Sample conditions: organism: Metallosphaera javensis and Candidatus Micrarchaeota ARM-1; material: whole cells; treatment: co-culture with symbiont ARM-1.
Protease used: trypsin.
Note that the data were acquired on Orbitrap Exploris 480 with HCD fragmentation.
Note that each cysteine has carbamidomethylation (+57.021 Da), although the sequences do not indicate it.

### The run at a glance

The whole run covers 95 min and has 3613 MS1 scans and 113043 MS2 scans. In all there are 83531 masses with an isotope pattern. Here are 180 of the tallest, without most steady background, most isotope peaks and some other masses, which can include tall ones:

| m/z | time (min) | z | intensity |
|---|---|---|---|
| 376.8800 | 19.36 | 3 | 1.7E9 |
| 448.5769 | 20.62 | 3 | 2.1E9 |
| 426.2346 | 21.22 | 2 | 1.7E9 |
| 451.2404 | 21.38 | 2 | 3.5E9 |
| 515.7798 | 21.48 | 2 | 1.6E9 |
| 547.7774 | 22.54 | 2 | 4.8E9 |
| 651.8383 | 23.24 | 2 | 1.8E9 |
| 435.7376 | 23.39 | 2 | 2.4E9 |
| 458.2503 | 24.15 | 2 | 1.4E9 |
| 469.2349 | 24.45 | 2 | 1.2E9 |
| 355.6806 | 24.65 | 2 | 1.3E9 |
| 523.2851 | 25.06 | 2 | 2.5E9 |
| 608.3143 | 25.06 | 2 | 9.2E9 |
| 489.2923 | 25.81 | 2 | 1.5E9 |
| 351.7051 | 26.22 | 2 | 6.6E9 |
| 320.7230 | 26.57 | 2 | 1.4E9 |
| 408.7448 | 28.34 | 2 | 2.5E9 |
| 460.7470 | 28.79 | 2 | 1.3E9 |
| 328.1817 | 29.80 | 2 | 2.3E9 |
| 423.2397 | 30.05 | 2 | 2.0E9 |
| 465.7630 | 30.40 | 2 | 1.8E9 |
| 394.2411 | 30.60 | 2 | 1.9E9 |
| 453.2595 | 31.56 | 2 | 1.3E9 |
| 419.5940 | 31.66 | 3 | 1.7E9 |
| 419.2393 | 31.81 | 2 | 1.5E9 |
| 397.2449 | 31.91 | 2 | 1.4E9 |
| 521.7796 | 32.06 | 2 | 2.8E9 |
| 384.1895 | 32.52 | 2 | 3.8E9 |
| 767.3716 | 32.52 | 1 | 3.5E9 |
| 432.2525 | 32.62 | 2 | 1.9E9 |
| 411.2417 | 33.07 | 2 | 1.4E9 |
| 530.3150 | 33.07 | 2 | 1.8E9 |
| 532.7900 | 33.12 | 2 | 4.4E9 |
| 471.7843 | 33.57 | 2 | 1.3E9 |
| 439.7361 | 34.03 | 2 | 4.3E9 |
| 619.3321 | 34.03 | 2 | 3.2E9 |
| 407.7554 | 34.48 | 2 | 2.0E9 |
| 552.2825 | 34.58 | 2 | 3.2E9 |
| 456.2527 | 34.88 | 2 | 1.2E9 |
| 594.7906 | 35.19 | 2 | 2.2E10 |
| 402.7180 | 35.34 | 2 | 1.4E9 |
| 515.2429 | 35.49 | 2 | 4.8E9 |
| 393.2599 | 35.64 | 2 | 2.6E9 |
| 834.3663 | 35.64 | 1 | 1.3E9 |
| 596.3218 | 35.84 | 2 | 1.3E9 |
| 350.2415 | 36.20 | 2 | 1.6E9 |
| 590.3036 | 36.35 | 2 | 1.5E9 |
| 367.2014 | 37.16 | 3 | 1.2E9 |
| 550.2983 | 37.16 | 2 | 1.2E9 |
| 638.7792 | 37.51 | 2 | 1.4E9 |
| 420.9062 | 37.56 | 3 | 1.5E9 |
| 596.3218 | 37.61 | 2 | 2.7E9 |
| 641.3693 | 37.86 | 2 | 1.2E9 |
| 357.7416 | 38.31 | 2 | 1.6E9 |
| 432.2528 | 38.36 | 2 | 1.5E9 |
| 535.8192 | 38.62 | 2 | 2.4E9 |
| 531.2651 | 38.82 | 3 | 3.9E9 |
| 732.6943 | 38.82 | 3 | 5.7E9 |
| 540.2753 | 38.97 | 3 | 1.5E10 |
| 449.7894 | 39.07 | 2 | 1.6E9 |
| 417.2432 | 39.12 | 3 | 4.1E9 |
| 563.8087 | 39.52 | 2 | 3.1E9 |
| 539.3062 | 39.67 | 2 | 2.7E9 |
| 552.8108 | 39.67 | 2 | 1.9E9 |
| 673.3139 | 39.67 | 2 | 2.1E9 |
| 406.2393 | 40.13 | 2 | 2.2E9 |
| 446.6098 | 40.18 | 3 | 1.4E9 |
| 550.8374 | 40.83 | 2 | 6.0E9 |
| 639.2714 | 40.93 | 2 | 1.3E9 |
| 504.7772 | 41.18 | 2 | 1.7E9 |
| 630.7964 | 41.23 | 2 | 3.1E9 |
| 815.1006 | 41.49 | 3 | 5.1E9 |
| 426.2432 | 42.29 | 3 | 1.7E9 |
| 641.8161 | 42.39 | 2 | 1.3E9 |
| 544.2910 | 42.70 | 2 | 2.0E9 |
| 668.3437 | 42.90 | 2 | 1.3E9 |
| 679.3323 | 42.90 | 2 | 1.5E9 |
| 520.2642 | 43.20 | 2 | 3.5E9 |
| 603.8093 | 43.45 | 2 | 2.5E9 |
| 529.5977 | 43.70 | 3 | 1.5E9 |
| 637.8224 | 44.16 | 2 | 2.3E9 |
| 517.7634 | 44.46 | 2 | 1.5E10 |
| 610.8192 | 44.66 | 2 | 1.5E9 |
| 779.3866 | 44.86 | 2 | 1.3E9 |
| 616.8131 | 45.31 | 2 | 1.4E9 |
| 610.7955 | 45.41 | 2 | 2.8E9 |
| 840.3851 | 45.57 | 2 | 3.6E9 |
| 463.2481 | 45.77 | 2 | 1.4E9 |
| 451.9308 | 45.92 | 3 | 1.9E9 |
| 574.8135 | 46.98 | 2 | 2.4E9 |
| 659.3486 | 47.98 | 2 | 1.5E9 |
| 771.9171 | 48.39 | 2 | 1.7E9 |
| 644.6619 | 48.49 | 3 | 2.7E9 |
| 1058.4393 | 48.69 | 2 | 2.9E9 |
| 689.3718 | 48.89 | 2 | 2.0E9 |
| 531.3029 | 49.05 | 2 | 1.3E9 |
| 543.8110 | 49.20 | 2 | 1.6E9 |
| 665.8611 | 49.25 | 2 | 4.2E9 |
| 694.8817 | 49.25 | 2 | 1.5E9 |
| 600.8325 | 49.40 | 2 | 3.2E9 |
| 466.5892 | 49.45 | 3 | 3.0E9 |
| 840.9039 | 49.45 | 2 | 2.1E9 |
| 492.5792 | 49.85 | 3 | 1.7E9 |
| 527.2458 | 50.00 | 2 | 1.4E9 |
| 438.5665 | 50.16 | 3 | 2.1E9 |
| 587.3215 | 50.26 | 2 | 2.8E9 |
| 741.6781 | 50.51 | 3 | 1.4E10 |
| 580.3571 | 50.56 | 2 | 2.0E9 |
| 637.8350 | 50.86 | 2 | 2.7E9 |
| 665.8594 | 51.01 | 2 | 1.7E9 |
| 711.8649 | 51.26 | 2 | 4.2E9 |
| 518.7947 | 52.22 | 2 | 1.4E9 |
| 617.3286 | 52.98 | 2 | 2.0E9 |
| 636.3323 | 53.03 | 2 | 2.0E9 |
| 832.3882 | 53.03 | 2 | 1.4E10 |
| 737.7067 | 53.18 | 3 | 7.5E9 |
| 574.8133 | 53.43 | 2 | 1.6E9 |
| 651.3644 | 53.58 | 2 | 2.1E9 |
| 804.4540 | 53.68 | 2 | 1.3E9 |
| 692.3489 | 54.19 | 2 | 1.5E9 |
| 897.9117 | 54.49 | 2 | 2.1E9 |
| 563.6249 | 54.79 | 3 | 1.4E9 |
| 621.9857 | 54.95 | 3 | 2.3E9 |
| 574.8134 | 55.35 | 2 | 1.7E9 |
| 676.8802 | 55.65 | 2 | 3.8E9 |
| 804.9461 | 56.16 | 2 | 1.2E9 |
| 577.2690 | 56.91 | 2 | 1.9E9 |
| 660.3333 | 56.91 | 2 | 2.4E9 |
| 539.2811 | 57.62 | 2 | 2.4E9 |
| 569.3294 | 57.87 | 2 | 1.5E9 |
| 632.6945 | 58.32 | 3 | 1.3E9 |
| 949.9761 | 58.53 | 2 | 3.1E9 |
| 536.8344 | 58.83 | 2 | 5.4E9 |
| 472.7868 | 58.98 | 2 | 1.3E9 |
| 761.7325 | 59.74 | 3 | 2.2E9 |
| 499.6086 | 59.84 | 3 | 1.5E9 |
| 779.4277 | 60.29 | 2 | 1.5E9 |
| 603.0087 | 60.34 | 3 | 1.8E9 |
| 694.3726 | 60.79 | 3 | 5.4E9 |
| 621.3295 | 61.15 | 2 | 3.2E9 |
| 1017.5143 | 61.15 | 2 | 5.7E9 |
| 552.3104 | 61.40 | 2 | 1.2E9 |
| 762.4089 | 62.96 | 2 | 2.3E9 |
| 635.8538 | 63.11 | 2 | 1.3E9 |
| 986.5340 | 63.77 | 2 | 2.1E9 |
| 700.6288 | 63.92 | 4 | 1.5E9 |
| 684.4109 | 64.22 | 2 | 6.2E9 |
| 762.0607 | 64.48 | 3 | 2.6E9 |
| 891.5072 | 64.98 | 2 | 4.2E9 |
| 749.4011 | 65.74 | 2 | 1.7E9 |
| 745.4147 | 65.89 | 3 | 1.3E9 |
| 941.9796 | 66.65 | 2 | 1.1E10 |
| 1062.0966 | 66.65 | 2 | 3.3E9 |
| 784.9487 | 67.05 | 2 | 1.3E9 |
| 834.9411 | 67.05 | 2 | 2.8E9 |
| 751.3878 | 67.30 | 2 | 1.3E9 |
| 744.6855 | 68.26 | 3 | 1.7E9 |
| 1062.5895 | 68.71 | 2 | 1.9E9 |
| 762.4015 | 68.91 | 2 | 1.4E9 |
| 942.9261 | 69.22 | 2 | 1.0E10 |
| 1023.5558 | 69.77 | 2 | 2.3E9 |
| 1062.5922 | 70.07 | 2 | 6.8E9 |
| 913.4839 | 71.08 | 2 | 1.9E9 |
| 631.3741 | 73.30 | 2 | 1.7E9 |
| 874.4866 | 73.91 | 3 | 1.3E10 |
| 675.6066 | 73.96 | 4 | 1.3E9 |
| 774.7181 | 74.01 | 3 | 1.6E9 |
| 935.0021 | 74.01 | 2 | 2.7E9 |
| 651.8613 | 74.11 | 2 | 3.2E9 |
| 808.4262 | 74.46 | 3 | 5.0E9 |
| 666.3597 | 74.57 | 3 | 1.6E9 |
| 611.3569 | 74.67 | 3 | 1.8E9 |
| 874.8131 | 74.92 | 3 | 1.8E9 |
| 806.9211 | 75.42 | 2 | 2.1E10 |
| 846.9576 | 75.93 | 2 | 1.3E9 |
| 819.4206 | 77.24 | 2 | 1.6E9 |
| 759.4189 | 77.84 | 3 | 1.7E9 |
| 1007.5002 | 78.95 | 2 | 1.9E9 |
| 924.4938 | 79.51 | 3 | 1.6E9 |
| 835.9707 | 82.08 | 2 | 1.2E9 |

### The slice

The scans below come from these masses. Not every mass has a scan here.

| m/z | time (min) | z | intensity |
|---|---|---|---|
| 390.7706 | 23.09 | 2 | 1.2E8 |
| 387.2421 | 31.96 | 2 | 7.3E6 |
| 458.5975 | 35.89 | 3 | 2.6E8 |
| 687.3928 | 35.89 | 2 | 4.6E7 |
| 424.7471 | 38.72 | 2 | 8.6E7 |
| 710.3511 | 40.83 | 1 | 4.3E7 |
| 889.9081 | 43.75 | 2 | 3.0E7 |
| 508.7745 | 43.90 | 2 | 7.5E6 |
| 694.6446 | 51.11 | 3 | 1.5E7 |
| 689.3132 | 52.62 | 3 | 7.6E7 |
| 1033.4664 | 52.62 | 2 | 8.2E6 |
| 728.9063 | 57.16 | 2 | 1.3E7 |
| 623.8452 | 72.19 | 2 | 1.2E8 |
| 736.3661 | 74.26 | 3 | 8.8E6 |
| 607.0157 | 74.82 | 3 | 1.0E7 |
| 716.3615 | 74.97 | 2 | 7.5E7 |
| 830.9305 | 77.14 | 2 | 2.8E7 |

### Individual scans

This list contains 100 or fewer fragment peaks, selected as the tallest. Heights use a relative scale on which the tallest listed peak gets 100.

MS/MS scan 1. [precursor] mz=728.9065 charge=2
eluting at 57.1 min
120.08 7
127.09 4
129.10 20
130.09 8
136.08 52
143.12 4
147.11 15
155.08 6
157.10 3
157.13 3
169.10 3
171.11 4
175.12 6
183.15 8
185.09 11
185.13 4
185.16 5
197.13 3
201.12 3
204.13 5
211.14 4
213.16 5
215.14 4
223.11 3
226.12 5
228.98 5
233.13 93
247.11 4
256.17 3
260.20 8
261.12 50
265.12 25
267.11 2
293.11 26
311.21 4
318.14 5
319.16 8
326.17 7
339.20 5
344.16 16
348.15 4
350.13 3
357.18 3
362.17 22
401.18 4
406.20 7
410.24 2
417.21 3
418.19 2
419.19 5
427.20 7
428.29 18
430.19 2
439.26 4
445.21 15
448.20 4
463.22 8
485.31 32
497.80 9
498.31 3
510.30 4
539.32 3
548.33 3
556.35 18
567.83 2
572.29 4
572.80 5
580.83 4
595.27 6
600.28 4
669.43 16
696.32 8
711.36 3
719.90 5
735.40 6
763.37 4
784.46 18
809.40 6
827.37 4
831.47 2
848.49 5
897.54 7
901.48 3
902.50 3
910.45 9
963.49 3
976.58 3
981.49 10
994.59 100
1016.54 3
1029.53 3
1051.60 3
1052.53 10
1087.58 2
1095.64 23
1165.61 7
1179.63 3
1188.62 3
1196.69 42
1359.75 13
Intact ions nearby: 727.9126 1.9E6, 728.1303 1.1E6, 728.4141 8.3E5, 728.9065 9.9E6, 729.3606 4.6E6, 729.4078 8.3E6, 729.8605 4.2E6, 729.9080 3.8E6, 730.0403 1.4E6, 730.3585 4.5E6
Call: PYTTPIDLAGPALK 0.99
What each peak is:
ion	m/z
y1	147.11
y2	260.20
y4	428.29
y5	485.31
y6	556.35
y7	669.43
y8	784.46
y9	897.54
y10	994.59
y10^2+	497.80
y11	1095.64
y11^2+	548.33
y12	1196.69
y13	1359.75
b2	261.12
b3	362.17
b4	463.22
b10	1029.53
y1-18	129.10
y1-17	130.09
y6-17	539.32
y10-18	976.58
b3-18	344.16
b4-18	445.21
a2	233.13
prec-18^2+	719.90
internal GP-28	127.09
internal GP	155.08
internal LA-28	157.13
internal PA	169.10
internal PI-28	183.15
internal LA	185.13
internal PI	211.14
internal AGP	226.12
internal YT-18	247.11
internal YT	265.12
internal PID	326.17
internal LAGP	339.20
internal PIDL	439.26
internal PIDLA	510.30
immonium Y	136.08

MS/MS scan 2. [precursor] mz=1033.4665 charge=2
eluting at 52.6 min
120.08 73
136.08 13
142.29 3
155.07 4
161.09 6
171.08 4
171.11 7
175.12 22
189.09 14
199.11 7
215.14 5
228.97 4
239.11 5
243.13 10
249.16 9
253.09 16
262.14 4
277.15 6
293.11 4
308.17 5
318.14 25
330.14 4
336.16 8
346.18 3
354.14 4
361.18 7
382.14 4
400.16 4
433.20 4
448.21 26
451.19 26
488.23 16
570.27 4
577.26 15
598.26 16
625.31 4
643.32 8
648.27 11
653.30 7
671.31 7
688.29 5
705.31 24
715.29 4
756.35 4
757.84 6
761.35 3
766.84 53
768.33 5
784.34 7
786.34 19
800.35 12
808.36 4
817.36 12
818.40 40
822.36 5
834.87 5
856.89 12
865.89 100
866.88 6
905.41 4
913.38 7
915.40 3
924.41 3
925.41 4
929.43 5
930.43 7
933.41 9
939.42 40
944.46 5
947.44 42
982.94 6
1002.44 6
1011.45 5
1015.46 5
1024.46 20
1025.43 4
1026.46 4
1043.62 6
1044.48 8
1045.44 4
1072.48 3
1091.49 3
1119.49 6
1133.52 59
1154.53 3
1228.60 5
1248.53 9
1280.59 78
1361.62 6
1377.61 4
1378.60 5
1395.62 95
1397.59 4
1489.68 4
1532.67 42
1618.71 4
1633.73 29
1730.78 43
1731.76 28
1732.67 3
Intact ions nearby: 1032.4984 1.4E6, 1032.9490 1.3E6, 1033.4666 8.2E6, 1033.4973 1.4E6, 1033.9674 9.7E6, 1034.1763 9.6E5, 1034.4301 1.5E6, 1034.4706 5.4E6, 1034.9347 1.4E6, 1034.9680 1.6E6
Call: TSFPTHDFWELQESGER 0.99
What each peak is:
ion	m/z
y1	175.12
y3	361.18
y4	448.21
y5	577.26
y6	705.31
y7	818.40
y8	947.44
y9	1133.52
y10	1280.59
y11	1395.62
y12	1532.67
y12^2+	766.84
y13	1633.73
y13^2+	817.36
y14	1730.78
y14^2+	865.89
y15^2+	939.42
y16^2+	982.94
b2	189.09
b6	671.31
b7	786.34
b8	933.41
b9	1119.49
b10	1248.53
b11	1361.62
b12	1489.68
b13	1618.71
y6-17	688.29
y8-18	929.43
y11-18	1377.61
y11-17	1378.60
y12-18^2+	757.84
y13-18^2+	808.36
y14-18^2+	856.89
b2-18	171.08
b3-18	318.14
b6-18	653.30
b7-18	768.33
b8-18	915.40
a2	161.09
a6	643.32
a8	905.41
a9	1091.49
prec-18^2+	1024.46
internal PT-28	171.11
internal PT	199.11
internal EL-28	215.14
internal TH	239.11
internal EL	243.13
internal HD	253.09
internal PTH	336.16
internal FPT	346.18
internal HDF	400.16
internal PTHD	451.19
internal PTHDF	598.26
internal PTHDFW	784.34
immonium F	120.08

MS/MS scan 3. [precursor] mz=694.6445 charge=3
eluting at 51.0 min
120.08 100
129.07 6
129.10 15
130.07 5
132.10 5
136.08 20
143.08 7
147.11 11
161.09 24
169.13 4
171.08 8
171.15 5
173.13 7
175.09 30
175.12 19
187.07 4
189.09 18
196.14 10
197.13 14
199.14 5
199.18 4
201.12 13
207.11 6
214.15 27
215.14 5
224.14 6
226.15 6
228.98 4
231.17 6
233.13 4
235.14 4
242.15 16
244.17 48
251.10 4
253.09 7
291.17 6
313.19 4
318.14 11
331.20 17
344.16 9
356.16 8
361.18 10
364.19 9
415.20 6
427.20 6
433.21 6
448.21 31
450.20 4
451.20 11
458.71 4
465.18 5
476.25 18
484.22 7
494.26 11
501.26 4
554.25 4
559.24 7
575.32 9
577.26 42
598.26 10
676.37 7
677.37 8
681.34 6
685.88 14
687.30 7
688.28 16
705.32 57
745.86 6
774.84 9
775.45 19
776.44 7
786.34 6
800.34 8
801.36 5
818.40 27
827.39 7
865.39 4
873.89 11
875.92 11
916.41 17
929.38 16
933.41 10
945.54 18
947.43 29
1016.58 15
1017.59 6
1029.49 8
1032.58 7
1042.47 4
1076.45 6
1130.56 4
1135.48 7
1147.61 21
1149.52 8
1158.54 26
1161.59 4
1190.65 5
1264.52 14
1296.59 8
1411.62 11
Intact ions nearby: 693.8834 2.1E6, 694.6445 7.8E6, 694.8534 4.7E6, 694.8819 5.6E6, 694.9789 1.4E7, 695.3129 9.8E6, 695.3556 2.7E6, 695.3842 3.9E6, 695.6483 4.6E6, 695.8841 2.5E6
Relative to scan 2, this peptide measures about 15.99 Da heavier. The peaks in common include that scan's b8, y1, y3, y4, y5, y6, y7 and y8. Shifted by that mass: scan 2's b9 to 1135.48, b10 to 1264.52, y9 to 1149.52, y10 to 1296.59, y11 to 1411.62.
Call: TSFPTHDFW[Oxidation]ELQESGER 0.90
What each peak is:
ion	m/z
y1	175.12
y3	361.18
y4	448.21
y5	577.26
y6	705.32
y7	818.40
y8	947.43
y9	1149.52
y10	1296.59
y11	1411.62
y12^2+	774.84
y14^2+	873.89
b2	189.09
b4	433.21
b7	786.34
b8	933.41
b9	1135.48
b10	1264.52
y3-17	344.16
y6-18	687.30
b2-18	171.08
b3-18	318.14
b4-18	415.20
a2	161.09
internal GE	187.07
internal LQ-28	214.15
internal LQ	242.15
internal HD	253.09
internal PTHDF	598.26
internal PTHDFW[Oxidation]	800.34
immonium F	120.08

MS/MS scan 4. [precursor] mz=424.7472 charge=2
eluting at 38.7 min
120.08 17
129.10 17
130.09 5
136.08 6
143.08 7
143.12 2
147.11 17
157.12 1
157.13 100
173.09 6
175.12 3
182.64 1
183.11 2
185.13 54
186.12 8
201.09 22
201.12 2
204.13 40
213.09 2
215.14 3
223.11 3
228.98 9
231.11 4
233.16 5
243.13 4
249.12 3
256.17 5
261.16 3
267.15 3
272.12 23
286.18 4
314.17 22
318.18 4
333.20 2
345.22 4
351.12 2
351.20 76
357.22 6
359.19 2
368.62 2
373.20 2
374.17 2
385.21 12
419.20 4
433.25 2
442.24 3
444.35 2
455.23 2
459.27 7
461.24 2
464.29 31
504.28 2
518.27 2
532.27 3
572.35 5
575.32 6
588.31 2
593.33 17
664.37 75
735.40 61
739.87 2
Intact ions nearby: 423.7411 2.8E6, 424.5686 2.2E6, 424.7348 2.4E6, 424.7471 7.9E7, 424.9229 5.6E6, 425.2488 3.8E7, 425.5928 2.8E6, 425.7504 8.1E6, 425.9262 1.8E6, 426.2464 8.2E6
Call: LAAEIFGK 0.99
What each peak is:
ion	m/z
y1	147.11
y2	204.13
y3	351.20
y4	464.29
y5	593.33
y6	664.37
y7	735.40
b2	185.13
b3	256.17
b4	385.21
y1-18	129.10
y1-17	130.09
y2-18	186.12
y5-18	575.32
a2	157.13
a4	357.22
internal AA	143.08
internal AE-28	173.09
internal AE	201.09
internal EI-28	215.14
internal IF-28	233.16
internal EI	243.13
internal IF	261.16
internal AAE	272.12
internal AEI	314.17
internal IFG	318.18
immonium F	120.08

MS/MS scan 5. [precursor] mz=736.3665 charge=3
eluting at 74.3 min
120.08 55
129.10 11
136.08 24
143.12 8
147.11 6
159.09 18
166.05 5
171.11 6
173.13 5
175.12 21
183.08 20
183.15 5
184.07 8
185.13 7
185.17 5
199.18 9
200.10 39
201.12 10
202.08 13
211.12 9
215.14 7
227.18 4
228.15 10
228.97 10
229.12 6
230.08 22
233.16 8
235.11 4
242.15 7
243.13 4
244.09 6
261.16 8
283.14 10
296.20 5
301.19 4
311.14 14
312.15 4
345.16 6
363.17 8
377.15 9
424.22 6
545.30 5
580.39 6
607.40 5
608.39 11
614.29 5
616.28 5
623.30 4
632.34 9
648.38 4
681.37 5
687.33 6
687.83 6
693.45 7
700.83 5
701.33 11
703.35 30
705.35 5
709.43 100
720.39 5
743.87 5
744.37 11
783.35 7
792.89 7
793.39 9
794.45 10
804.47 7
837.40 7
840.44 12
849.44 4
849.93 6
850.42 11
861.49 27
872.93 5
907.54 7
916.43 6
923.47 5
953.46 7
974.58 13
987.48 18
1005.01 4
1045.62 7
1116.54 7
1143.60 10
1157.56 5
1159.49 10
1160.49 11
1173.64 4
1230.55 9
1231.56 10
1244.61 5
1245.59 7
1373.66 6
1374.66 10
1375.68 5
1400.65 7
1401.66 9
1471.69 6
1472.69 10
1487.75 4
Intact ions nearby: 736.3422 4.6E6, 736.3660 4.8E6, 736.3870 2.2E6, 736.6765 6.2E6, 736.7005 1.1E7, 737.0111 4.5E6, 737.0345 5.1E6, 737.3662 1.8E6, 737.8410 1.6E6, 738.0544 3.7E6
Call: AQYFILAGLAGDHFPNWMR 0.99
What each peak is:
ion	m/z
y1	175.12
y5	703.35
y6	850.42
y7	987.48
y9	1159.49
y10	1230.55
y12	1400.65
y12^2+	700.83
y13	1471.69
y14^2+	792.89
y15^2+	849.44
b2	200.10
b3	363.17
y15-18^2+	840.44
b2-17	183.08
b3-18	345.16
b14-17	1487.75
b14-18^2+	743.87
b14-17^2+	744.37
b16-17^2+	849.93
internal LAG	242.15
internal AGD	244.09
internal YFI	424.22
immonium F	120.08
immonium Y	136.08
immonium W	159.09
y14^2+ 13C	793.39
y9 13C	1160.49
y10 13C	1231.56
y12 13C	1401.66
y13 13C	1472.69

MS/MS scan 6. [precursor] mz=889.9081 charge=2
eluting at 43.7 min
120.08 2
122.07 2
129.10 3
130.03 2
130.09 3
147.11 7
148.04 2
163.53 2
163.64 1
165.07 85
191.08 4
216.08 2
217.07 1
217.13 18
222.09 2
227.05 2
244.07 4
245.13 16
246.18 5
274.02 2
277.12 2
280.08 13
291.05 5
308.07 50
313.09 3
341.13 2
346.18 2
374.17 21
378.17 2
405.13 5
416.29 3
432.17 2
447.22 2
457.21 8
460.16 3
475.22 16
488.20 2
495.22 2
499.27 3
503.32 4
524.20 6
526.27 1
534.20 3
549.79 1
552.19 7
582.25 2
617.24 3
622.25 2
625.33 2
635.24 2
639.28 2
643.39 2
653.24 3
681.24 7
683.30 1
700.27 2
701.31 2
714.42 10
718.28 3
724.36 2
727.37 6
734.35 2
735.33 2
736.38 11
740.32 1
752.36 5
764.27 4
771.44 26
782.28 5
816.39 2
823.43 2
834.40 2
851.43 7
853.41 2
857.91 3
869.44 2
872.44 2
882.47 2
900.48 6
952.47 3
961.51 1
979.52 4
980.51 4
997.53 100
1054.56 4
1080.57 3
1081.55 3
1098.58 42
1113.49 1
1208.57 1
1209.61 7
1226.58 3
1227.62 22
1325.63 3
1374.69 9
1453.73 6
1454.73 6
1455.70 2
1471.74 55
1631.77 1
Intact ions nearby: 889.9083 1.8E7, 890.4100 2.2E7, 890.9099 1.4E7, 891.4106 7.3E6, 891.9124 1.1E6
Call: M[Oxidation]CPFETPEGPNSGLVK 0.99
What each peak is:
ion	m/z
y1	147.11
y2	246.18
y4	416.29
y5	503.32
y7	714.42
y8	771.44
y9	900.48
y10	997.53
y10^2+	499.27
y11	1098.58
y11^2+	549.79
y12	1227.62
y13	1374.69
y14	1471.74
y14^2+	736.38
y15	1631.77
y15^2+	816.39
b2	308.07
b3	405.13
b4	552.19
b5	681.24
b6	782.28
y1-18	129.10
y1-17	130.09
y9-18	882.47
y10-18	979.52
y10-17	980.51
y11-18	1080.57
y11-17	1081.55
y12-18	1209.61
y14-18	1453.73
y14-18^2+	727.37
b2-64	244.07
b3-64	341.13
b4-64	488.20
b5-64	617.24
b6-18	764.27
a2	280.08
a4	524.20
a5	653.24
prec-64^2+	857.91
internal PF-28	217.13
internal PF	245.13
internal FE	277.12
internal PFE	374.17
internal FET	378.17
internal PFET	475.22
internal PEGPN	495.22
internal CPFE	534.20
internal PEGPNS	582.25
internal PFETPE	701.31
immonium F	120.08
y14-18 13C	1454.73

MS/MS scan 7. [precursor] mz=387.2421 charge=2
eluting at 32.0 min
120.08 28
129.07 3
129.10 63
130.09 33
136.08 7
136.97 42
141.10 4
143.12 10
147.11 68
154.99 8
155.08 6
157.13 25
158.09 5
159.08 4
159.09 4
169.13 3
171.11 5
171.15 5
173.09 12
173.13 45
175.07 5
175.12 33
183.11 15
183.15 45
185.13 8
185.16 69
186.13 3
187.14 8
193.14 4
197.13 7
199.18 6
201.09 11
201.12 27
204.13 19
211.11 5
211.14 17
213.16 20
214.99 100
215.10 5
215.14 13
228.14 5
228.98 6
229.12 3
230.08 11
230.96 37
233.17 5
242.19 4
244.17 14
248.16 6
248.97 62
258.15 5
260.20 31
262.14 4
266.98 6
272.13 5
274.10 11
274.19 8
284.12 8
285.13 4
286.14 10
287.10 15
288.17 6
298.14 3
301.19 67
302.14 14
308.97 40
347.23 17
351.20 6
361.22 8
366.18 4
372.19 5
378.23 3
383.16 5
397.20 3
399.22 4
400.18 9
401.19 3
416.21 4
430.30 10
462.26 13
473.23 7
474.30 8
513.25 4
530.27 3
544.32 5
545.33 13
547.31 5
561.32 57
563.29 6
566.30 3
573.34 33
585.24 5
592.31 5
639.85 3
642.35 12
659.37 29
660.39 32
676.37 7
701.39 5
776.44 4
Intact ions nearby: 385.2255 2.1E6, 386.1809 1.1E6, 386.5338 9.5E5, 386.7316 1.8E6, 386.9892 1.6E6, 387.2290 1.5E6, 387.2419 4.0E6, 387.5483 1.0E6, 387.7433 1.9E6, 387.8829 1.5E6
Call: LVVDSLK 0.95
What each peak is:
ion	m/z
y1	147.11
y2	260.20
y3	347.23
y4	462.26
y5	561.32
y6	660.39
b2	213.16
y1-18	129.10
y1-17	130.09
y2-18	242.19
a2	185.16
internal VDS-18	284.12
internal VDS	302.14

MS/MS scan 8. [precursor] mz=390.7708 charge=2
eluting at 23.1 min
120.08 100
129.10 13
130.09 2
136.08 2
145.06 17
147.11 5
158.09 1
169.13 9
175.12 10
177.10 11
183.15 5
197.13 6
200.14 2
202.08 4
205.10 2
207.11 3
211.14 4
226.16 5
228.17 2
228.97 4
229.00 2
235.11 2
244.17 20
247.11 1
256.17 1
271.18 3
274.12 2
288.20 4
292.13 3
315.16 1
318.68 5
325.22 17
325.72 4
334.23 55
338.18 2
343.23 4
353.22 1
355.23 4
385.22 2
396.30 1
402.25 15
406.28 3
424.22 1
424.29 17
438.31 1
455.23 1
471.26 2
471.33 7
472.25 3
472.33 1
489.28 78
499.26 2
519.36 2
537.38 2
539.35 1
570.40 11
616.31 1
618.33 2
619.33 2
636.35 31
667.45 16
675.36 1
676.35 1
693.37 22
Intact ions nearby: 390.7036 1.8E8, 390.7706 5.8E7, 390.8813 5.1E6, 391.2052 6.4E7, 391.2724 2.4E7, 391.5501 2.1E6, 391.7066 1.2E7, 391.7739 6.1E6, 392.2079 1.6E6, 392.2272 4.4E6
Call: LPVKVPK 0.99
What each peak is:
ion	m/z
y1	147.11
y2	244.17
y3	343.23
y4	471.33
y5	570.40
y6	667.45
y6^2+	334.23
b2	211.14
b4	438.31
b5	537.38
y1-18	129.10
y1-17	130.09
y2-18	226.16
y3-18	325.22
b5-18	519.36
a2	183.15
internal PVKV	424.29

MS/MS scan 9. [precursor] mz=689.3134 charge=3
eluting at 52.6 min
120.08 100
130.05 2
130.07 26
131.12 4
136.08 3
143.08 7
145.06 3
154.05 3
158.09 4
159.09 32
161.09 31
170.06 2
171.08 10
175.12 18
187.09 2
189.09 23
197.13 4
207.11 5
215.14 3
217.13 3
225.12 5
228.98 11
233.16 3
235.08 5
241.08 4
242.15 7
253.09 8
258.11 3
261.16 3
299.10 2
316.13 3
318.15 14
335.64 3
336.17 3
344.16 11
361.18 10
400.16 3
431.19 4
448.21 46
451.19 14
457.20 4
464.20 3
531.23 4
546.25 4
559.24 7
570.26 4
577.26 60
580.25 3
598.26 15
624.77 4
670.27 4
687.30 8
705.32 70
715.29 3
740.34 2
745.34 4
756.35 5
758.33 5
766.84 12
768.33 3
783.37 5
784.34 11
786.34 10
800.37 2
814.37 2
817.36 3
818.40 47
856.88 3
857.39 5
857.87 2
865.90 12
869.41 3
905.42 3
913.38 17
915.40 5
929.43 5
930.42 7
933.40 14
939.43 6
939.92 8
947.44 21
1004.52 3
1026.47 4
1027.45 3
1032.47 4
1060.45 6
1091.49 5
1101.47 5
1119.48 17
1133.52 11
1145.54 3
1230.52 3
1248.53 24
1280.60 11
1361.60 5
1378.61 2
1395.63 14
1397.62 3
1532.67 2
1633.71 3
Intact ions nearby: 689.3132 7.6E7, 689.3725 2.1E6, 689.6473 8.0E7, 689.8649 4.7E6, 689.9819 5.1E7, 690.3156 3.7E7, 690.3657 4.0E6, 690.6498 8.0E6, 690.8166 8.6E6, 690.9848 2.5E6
Same neutral mass as scan 2, at another charge and at about the same time. Recurring here: scan 2's y10, y11, y12, y12^2+, y13, y13^2+, y14^2+ and y15^2+.
Call: TSFPTHDFWELQESGER 0.99
What each peak is:
ion	m/z
y1	175.12
y3	361.18
y4	448.21
y5	577.26
y6	705.32
y7	818.40
y8	947.44
y9	1133.52
y10	1280.60
y11	1395.63
y12	1532.67
y12^2+	766.84
y13	1633.71
y13^2+	817.36
y14^2+	865.90
y15^2+	939.43
b2	189.09
b6^2+	336.17
b7	786.34
b8	933.40
b9	1119.48
b10	1248.53
b10^2+	624.77
b11	1361.60
b12^2+	745.34
y1-17	158.09
y3-17	344.16
y4-17	431.19
y5-18	559.24
y6-18	687.30
y8-18	929.43
y8-17	930.42
y12-17^2+	758.33
y14-18^2+	856.88
b2-18	171.08
b3-18	318.15
b7-18	768.33
b8-18	915.40
b9-18	1101.47
b10-18	1230.52
a2	161.09
a9	1091.49
internal SG	145.06
internal LQ	242.15
internal HD	253.09
internal QE	258.11
internal WE	316.13
internal HDF	400.16
internal PTHD	451.19
internal PTHDF	598.26
internal PTHDFW	784.34
immonium F	120.08
immonium W	159.09
y14-18^2+ 13C	857.39
y15^2+ 13C	939.92

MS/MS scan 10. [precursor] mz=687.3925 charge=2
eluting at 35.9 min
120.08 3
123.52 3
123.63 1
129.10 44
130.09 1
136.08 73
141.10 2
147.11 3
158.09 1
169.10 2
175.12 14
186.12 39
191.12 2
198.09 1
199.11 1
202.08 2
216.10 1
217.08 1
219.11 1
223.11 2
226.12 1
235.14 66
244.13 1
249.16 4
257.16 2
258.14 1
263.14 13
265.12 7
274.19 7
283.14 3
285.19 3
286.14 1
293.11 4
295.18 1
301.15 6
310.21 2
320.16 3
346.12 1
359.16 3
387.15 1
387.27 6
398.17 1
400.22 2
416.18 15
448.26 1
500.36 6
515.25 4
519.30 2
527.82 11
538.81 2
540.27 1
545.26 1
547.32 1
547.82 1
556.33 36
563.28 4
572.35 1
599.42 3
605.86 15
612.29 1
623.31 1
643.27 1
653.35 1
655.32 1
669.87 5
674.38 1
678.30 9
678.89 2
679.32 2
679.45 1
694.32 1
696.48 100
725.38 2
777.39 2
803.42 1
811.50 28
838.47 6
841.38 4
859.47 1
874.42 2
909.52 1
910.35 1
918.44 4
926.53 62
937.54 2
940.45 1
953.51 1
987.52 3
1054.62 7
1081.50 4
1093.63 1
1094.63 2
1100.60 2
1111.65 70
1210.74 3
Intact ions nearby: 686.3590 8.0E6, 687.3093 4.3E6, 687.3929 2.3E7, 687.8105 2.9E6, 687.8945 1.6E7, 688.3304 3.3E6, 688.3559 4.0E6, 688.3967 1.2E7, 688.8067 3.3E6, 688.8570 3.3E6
Call: YVGKDDPVLIVR 0.99
What each peak is:
ion	m/z
y1	175.12
y2	274.19
y3	387.27
y4	500.36
y5	599.42
y6	696.48
y7	811.50
y8	926.53
y9	1054.62
y9^2+	527.82
y10	1111.65
y10^2+	556.33
y11^2+	605.86
b2	263.14
b3	320.16
b4	448.26
b5	563.28
b8	874.42
b9	987.52
b10	1100.60
y1-17	158.09
y2-17	257.16
y6-17	679.45
y9-17^2+	519.30
y10-18	1093.63
y10-17	1094.63
y10-18^2+	547.32
a2	235.14
internal GK	186.12
internal KD	244.13
internal VGK	285.19
internal GKD	301.15
internal PVL	310.21
internal KDD	359.16
internal GKDD	416.18
immonium Y	136.08

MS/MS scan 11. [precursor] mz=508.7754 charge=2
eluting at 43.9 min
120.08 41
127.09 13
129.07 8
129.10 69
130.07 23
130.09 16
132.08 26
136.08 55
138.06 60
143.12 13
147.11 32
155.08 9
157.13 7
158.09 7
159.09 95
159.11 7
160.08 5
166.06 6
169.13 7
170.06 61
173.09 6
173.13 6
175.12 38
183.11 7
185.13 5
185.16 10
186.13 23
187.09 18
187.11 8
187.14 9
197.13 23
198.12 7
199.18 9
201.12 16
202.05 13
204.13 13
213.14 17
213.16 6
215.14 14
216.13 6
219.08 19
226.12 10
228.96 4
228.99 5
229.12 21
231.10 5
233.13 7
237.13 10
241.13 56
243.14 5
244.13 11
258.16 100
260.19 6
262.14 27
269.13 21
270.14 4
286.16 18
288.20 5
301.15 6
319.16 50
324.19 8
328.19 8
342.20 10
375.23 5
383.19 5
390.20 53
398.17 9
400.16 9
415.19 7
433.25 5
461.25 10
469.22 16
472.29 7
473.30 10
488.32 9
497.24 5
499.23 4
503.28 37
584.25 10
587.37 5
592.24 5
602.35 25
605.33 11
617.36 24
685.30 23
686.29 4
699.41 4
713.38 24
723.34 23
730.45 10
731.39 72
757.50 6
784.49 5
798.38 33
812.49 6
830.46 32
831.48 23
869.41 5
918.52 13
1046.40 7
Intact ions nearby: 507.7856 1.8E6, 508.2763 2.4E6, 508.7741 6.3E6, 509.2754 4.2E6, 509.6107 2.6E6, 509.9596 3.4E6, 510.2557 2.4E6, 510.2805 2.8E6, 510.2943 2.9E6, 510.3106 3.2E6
Call: WVEVLAGDK 0.99
What each peak is:
ion	m/z
y1	147.11
y2	262.14
y3	319.16
y4	390.20
y5	503.28
y6	602.35
y7	731.39
y8	830.46
b2	286.16
b3	415.19
y1-18	129.10
y1-17	130.09
y2-18	244.13
y3-18	301.15
y4-17^2+	187.09
y7-18	713.38
a2	258.16
internal EVL-18	324.19
internal VEV	328.19
internal EVL	342.20
immonium W	159.09

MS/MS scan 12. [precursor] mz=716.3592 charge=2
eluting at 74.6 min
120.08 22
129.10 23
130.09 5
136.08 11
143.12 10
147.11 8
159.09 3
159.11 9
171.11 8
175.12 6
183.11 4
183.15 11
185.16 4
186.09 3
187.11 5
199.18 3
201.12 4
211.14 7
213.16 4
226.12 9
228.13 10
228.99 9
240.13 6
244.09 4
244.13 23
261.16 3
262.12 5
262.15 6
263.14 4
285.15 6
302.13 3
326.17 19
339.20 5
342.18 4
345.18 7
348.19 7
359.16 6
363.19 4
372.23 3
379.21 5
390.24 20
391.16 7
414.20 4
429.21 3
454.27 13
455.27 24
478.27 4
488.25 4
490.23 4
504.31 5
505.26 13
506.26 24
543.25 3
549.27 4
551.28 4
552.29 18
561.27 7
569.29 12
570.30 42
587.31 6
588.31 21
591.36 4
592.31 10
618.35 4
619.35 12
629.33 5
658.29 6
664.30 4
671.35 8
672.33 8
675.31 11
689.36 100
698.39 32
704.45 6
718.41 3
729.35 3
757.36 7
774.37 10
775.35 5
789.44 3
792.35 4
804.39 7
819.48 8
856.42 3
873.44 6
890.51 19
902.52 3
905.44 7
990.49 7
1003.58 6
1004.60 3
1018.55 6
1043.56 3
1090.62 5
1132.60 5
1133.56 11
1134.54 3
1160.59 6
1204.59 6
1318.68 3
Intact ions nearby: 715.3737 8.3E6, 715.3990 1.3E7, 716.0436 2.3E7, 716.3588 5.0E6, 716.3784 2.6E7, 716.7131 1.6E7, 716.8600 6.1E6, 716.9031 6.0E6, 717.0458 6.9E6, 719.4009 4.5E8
Call: GGLADLLQDWSEK 0.90
What each peak is:
ion	m/z
y1	147.11
y3	363.19
y4	549.27
y5	664.30
y6	792.35
y7	905.44
y9	1133.56
y10	1204.59
b3	228.13
b5	414.20
y1-18	129.10
y1-17	130.09
y3-18	345.18
immonium W	159.09

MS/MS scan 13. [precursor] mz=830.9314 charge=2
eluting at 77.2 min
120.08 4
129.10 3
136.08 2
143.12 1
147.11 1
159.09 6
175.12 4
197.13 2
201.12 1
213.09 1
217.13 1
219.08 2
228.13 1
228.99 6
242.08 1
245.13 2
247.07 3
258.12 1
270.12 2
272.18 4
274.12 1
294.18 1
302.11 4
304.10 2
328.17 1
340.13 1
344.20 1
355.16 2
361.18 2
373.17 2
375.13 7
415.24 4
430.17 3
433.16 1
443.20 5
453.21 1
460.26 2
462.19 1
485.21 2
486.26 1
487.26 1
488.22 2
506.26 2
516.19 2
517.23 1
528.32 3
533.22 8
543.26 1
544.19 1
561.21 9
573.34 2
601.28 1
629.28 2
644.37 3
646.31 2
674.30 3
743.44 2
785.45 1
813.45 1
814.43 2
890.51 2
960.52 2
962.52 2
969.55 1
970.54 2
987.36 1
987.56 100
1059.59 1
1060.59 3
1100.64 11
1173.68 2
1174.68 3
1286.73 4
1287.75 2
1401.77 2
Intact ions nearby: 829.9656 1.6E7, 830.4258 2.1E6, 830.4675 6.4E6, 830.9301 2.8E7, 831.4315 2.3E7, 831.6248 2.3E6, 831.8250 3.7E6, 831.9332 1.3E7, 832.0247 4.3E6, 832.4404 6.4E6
Call: AGMDWIPFVAIAGE[Methyl]R[Methyl] 0.85
What each peak is:
ion	m/z
y4	460.26
y5	573.34
y6	644.37
y7	743.44
y8	890.51
y9	987.56
y10	1100.64
y11	1286.73
y12	1401.77
b4	375.13
b5	561.21
b6	674.30
y9-18	969.55
y9-17	970.54
a5	533.22
a6	646.31
internal PF-28	217.13
internal MD-28	219.08
internal PF	245.13
internal MD	247.07
internal DW-28	274.12
internal DW	302.11
internal GMD	304.10
internal PFV	344.20
internal MDW	433.16
internal PFVAI	528.32
immonium F	120.08
immonium W	159.09

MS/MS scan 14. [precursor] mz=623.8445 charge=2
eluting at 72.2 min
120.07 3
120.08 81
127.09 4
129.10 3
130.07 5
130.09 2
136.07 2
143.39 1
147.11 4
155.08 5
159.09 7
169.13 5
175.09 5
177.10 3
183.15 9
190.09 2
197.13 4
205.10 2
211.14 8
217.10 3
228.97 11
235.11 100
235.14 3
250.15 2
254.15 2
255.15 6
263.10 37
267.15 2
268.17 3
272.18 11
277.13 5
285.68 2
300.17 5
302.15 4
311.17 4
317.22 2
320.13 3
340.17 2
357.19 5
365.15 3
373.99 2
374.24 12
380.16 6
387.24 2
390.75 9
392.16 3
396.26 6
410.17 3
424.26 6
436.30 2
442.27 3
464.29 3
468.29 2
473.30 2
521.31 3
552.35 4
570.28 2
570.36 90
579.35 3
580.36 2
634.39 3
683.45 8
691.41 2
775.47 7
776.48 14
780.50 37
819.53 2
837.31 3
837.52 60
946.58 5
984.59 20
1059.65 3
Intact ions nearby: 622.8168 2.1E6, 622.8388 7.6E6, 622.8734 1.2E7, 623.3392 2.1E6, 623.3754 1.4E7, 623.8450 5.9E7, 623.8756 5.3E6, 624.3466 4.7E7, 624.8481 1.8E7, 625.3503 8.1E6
Call: DFFGPLPVGGLK 0.99
What each peak is:
ion	m/z
y1	147.11
y3	317.22
y4	374.24
y5	473.30
y6	570.36
y6^2+	285.68
y7	683.45
y8	780.50
y8^2+	390.75
y9	837.52
y10	984.59
b2	263.10
b3	410.17
y1-18	129.10
y1-17	130.09
b3-18	392.16
a2	235.11
internal GP-28	127.09
internal GP	155.08
internal PV-28	169.13
internal FG-28	177.10
internal PL-28	183.15
internal PV	197.13
internal FG	205.10
internal PL	211.14
internal GPL	268.17
internal FGP	302.15
internal PVGG	311.17
internal PVGGL	424.26
internal PLPVG	464.29
internal PLPVGG	521.31
immonium F	120.08

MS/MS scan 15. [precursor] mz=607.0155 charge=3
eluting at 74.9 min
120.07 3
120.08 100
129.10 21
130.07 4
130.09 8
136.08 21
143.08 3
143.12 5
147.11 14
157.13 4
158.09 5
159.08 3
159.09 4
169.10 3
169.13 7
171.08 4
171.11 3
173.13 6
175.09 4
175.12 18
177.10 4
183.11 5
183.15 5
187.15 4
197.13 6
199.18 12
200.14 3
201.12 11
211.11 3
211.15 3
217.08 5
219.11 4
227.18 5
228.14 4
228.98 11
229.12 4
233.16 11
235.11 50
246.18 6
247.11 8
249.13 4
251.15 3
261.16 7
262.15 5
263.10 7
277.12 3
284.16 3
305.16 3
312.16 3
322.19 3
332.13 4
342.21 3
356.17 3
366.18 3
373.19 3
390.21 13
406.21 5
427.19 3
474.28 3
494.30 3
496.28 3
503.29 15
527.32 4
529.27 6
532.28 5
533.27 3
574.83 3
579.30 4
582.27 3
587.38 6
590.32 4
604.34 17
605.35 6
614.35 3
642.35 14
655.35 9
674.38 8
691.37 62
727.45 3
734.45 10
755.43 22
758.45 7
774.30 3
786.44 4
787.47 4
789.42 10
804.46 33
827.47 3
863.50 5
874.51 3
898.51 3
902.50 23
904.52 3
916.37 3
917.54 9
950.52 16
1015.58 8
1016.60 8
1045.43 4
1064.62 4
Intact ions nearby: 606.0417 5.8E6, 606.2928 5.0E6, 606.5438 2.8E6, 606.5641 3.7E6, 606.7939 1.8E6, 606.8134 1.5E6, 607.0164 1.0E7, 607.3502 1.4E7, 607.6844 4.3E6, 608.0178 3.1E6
Call: LDKGDIIFLLSTIQSR 0.99
What each peak is:
ion	m/z
y1	175.12
y2	262.15
y3	390.21
y4	503.29
y5	604.34
y6	691.37
y7	804.46
y8	917.54
y9	1064.62
b2	229.12
b5	529.27
b6	642.35
b7	755.43
b8	902.50
b9	1015.58
y1-17	158.09
y3-17	373.19
y7-18	786.44
b2-18	211.11
a2	201.12
a6	614.35
internal II-28	199.18
internal II	227.18
internal IF-28	233.16
internal IF	261.16
immonium F	120.08

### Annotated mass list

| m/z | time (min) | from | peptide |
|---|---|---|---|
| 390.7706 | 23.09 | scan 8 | LPVKVPK |
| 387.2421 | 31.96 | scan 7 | LVVDSLK |
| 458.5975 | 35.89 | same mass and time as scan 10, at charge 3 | YVGKDDPVLIVR |
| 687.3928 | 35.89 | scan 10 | YVGKDDPVLIVR |
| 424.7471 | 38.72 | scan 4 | LAAEIFGK |
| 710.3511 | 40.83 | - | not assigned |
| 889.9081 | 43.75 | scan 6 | M[Oxidation]CPFETPEGPNSGLVK |
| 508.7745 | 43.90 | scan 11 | WVEVLAGDK |
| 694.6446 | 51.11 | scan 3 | TSFPTHDFW[Oxidation]ELQESGER |
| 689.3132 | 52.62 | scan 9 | TSFPTHDFWELQESGER |
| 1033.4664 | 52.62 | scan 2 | TSFPTHDFWELQESGER |
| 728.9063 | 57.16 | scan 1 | PYTTPIDLAGPALK |
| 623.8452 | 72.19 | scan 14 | DFFGPLPVGGLK |
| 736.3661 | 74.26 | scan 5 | AQYFILAGLAGDHFPNWMR |
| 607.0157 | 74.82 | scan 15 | LDKGDIIFLLSTIQSR |
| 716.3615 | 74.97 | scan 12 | GGLADLLQDWSEK |
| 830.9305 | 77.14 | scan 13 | AGMDWIPFVAIAGE[Methyl]R[Methyl] |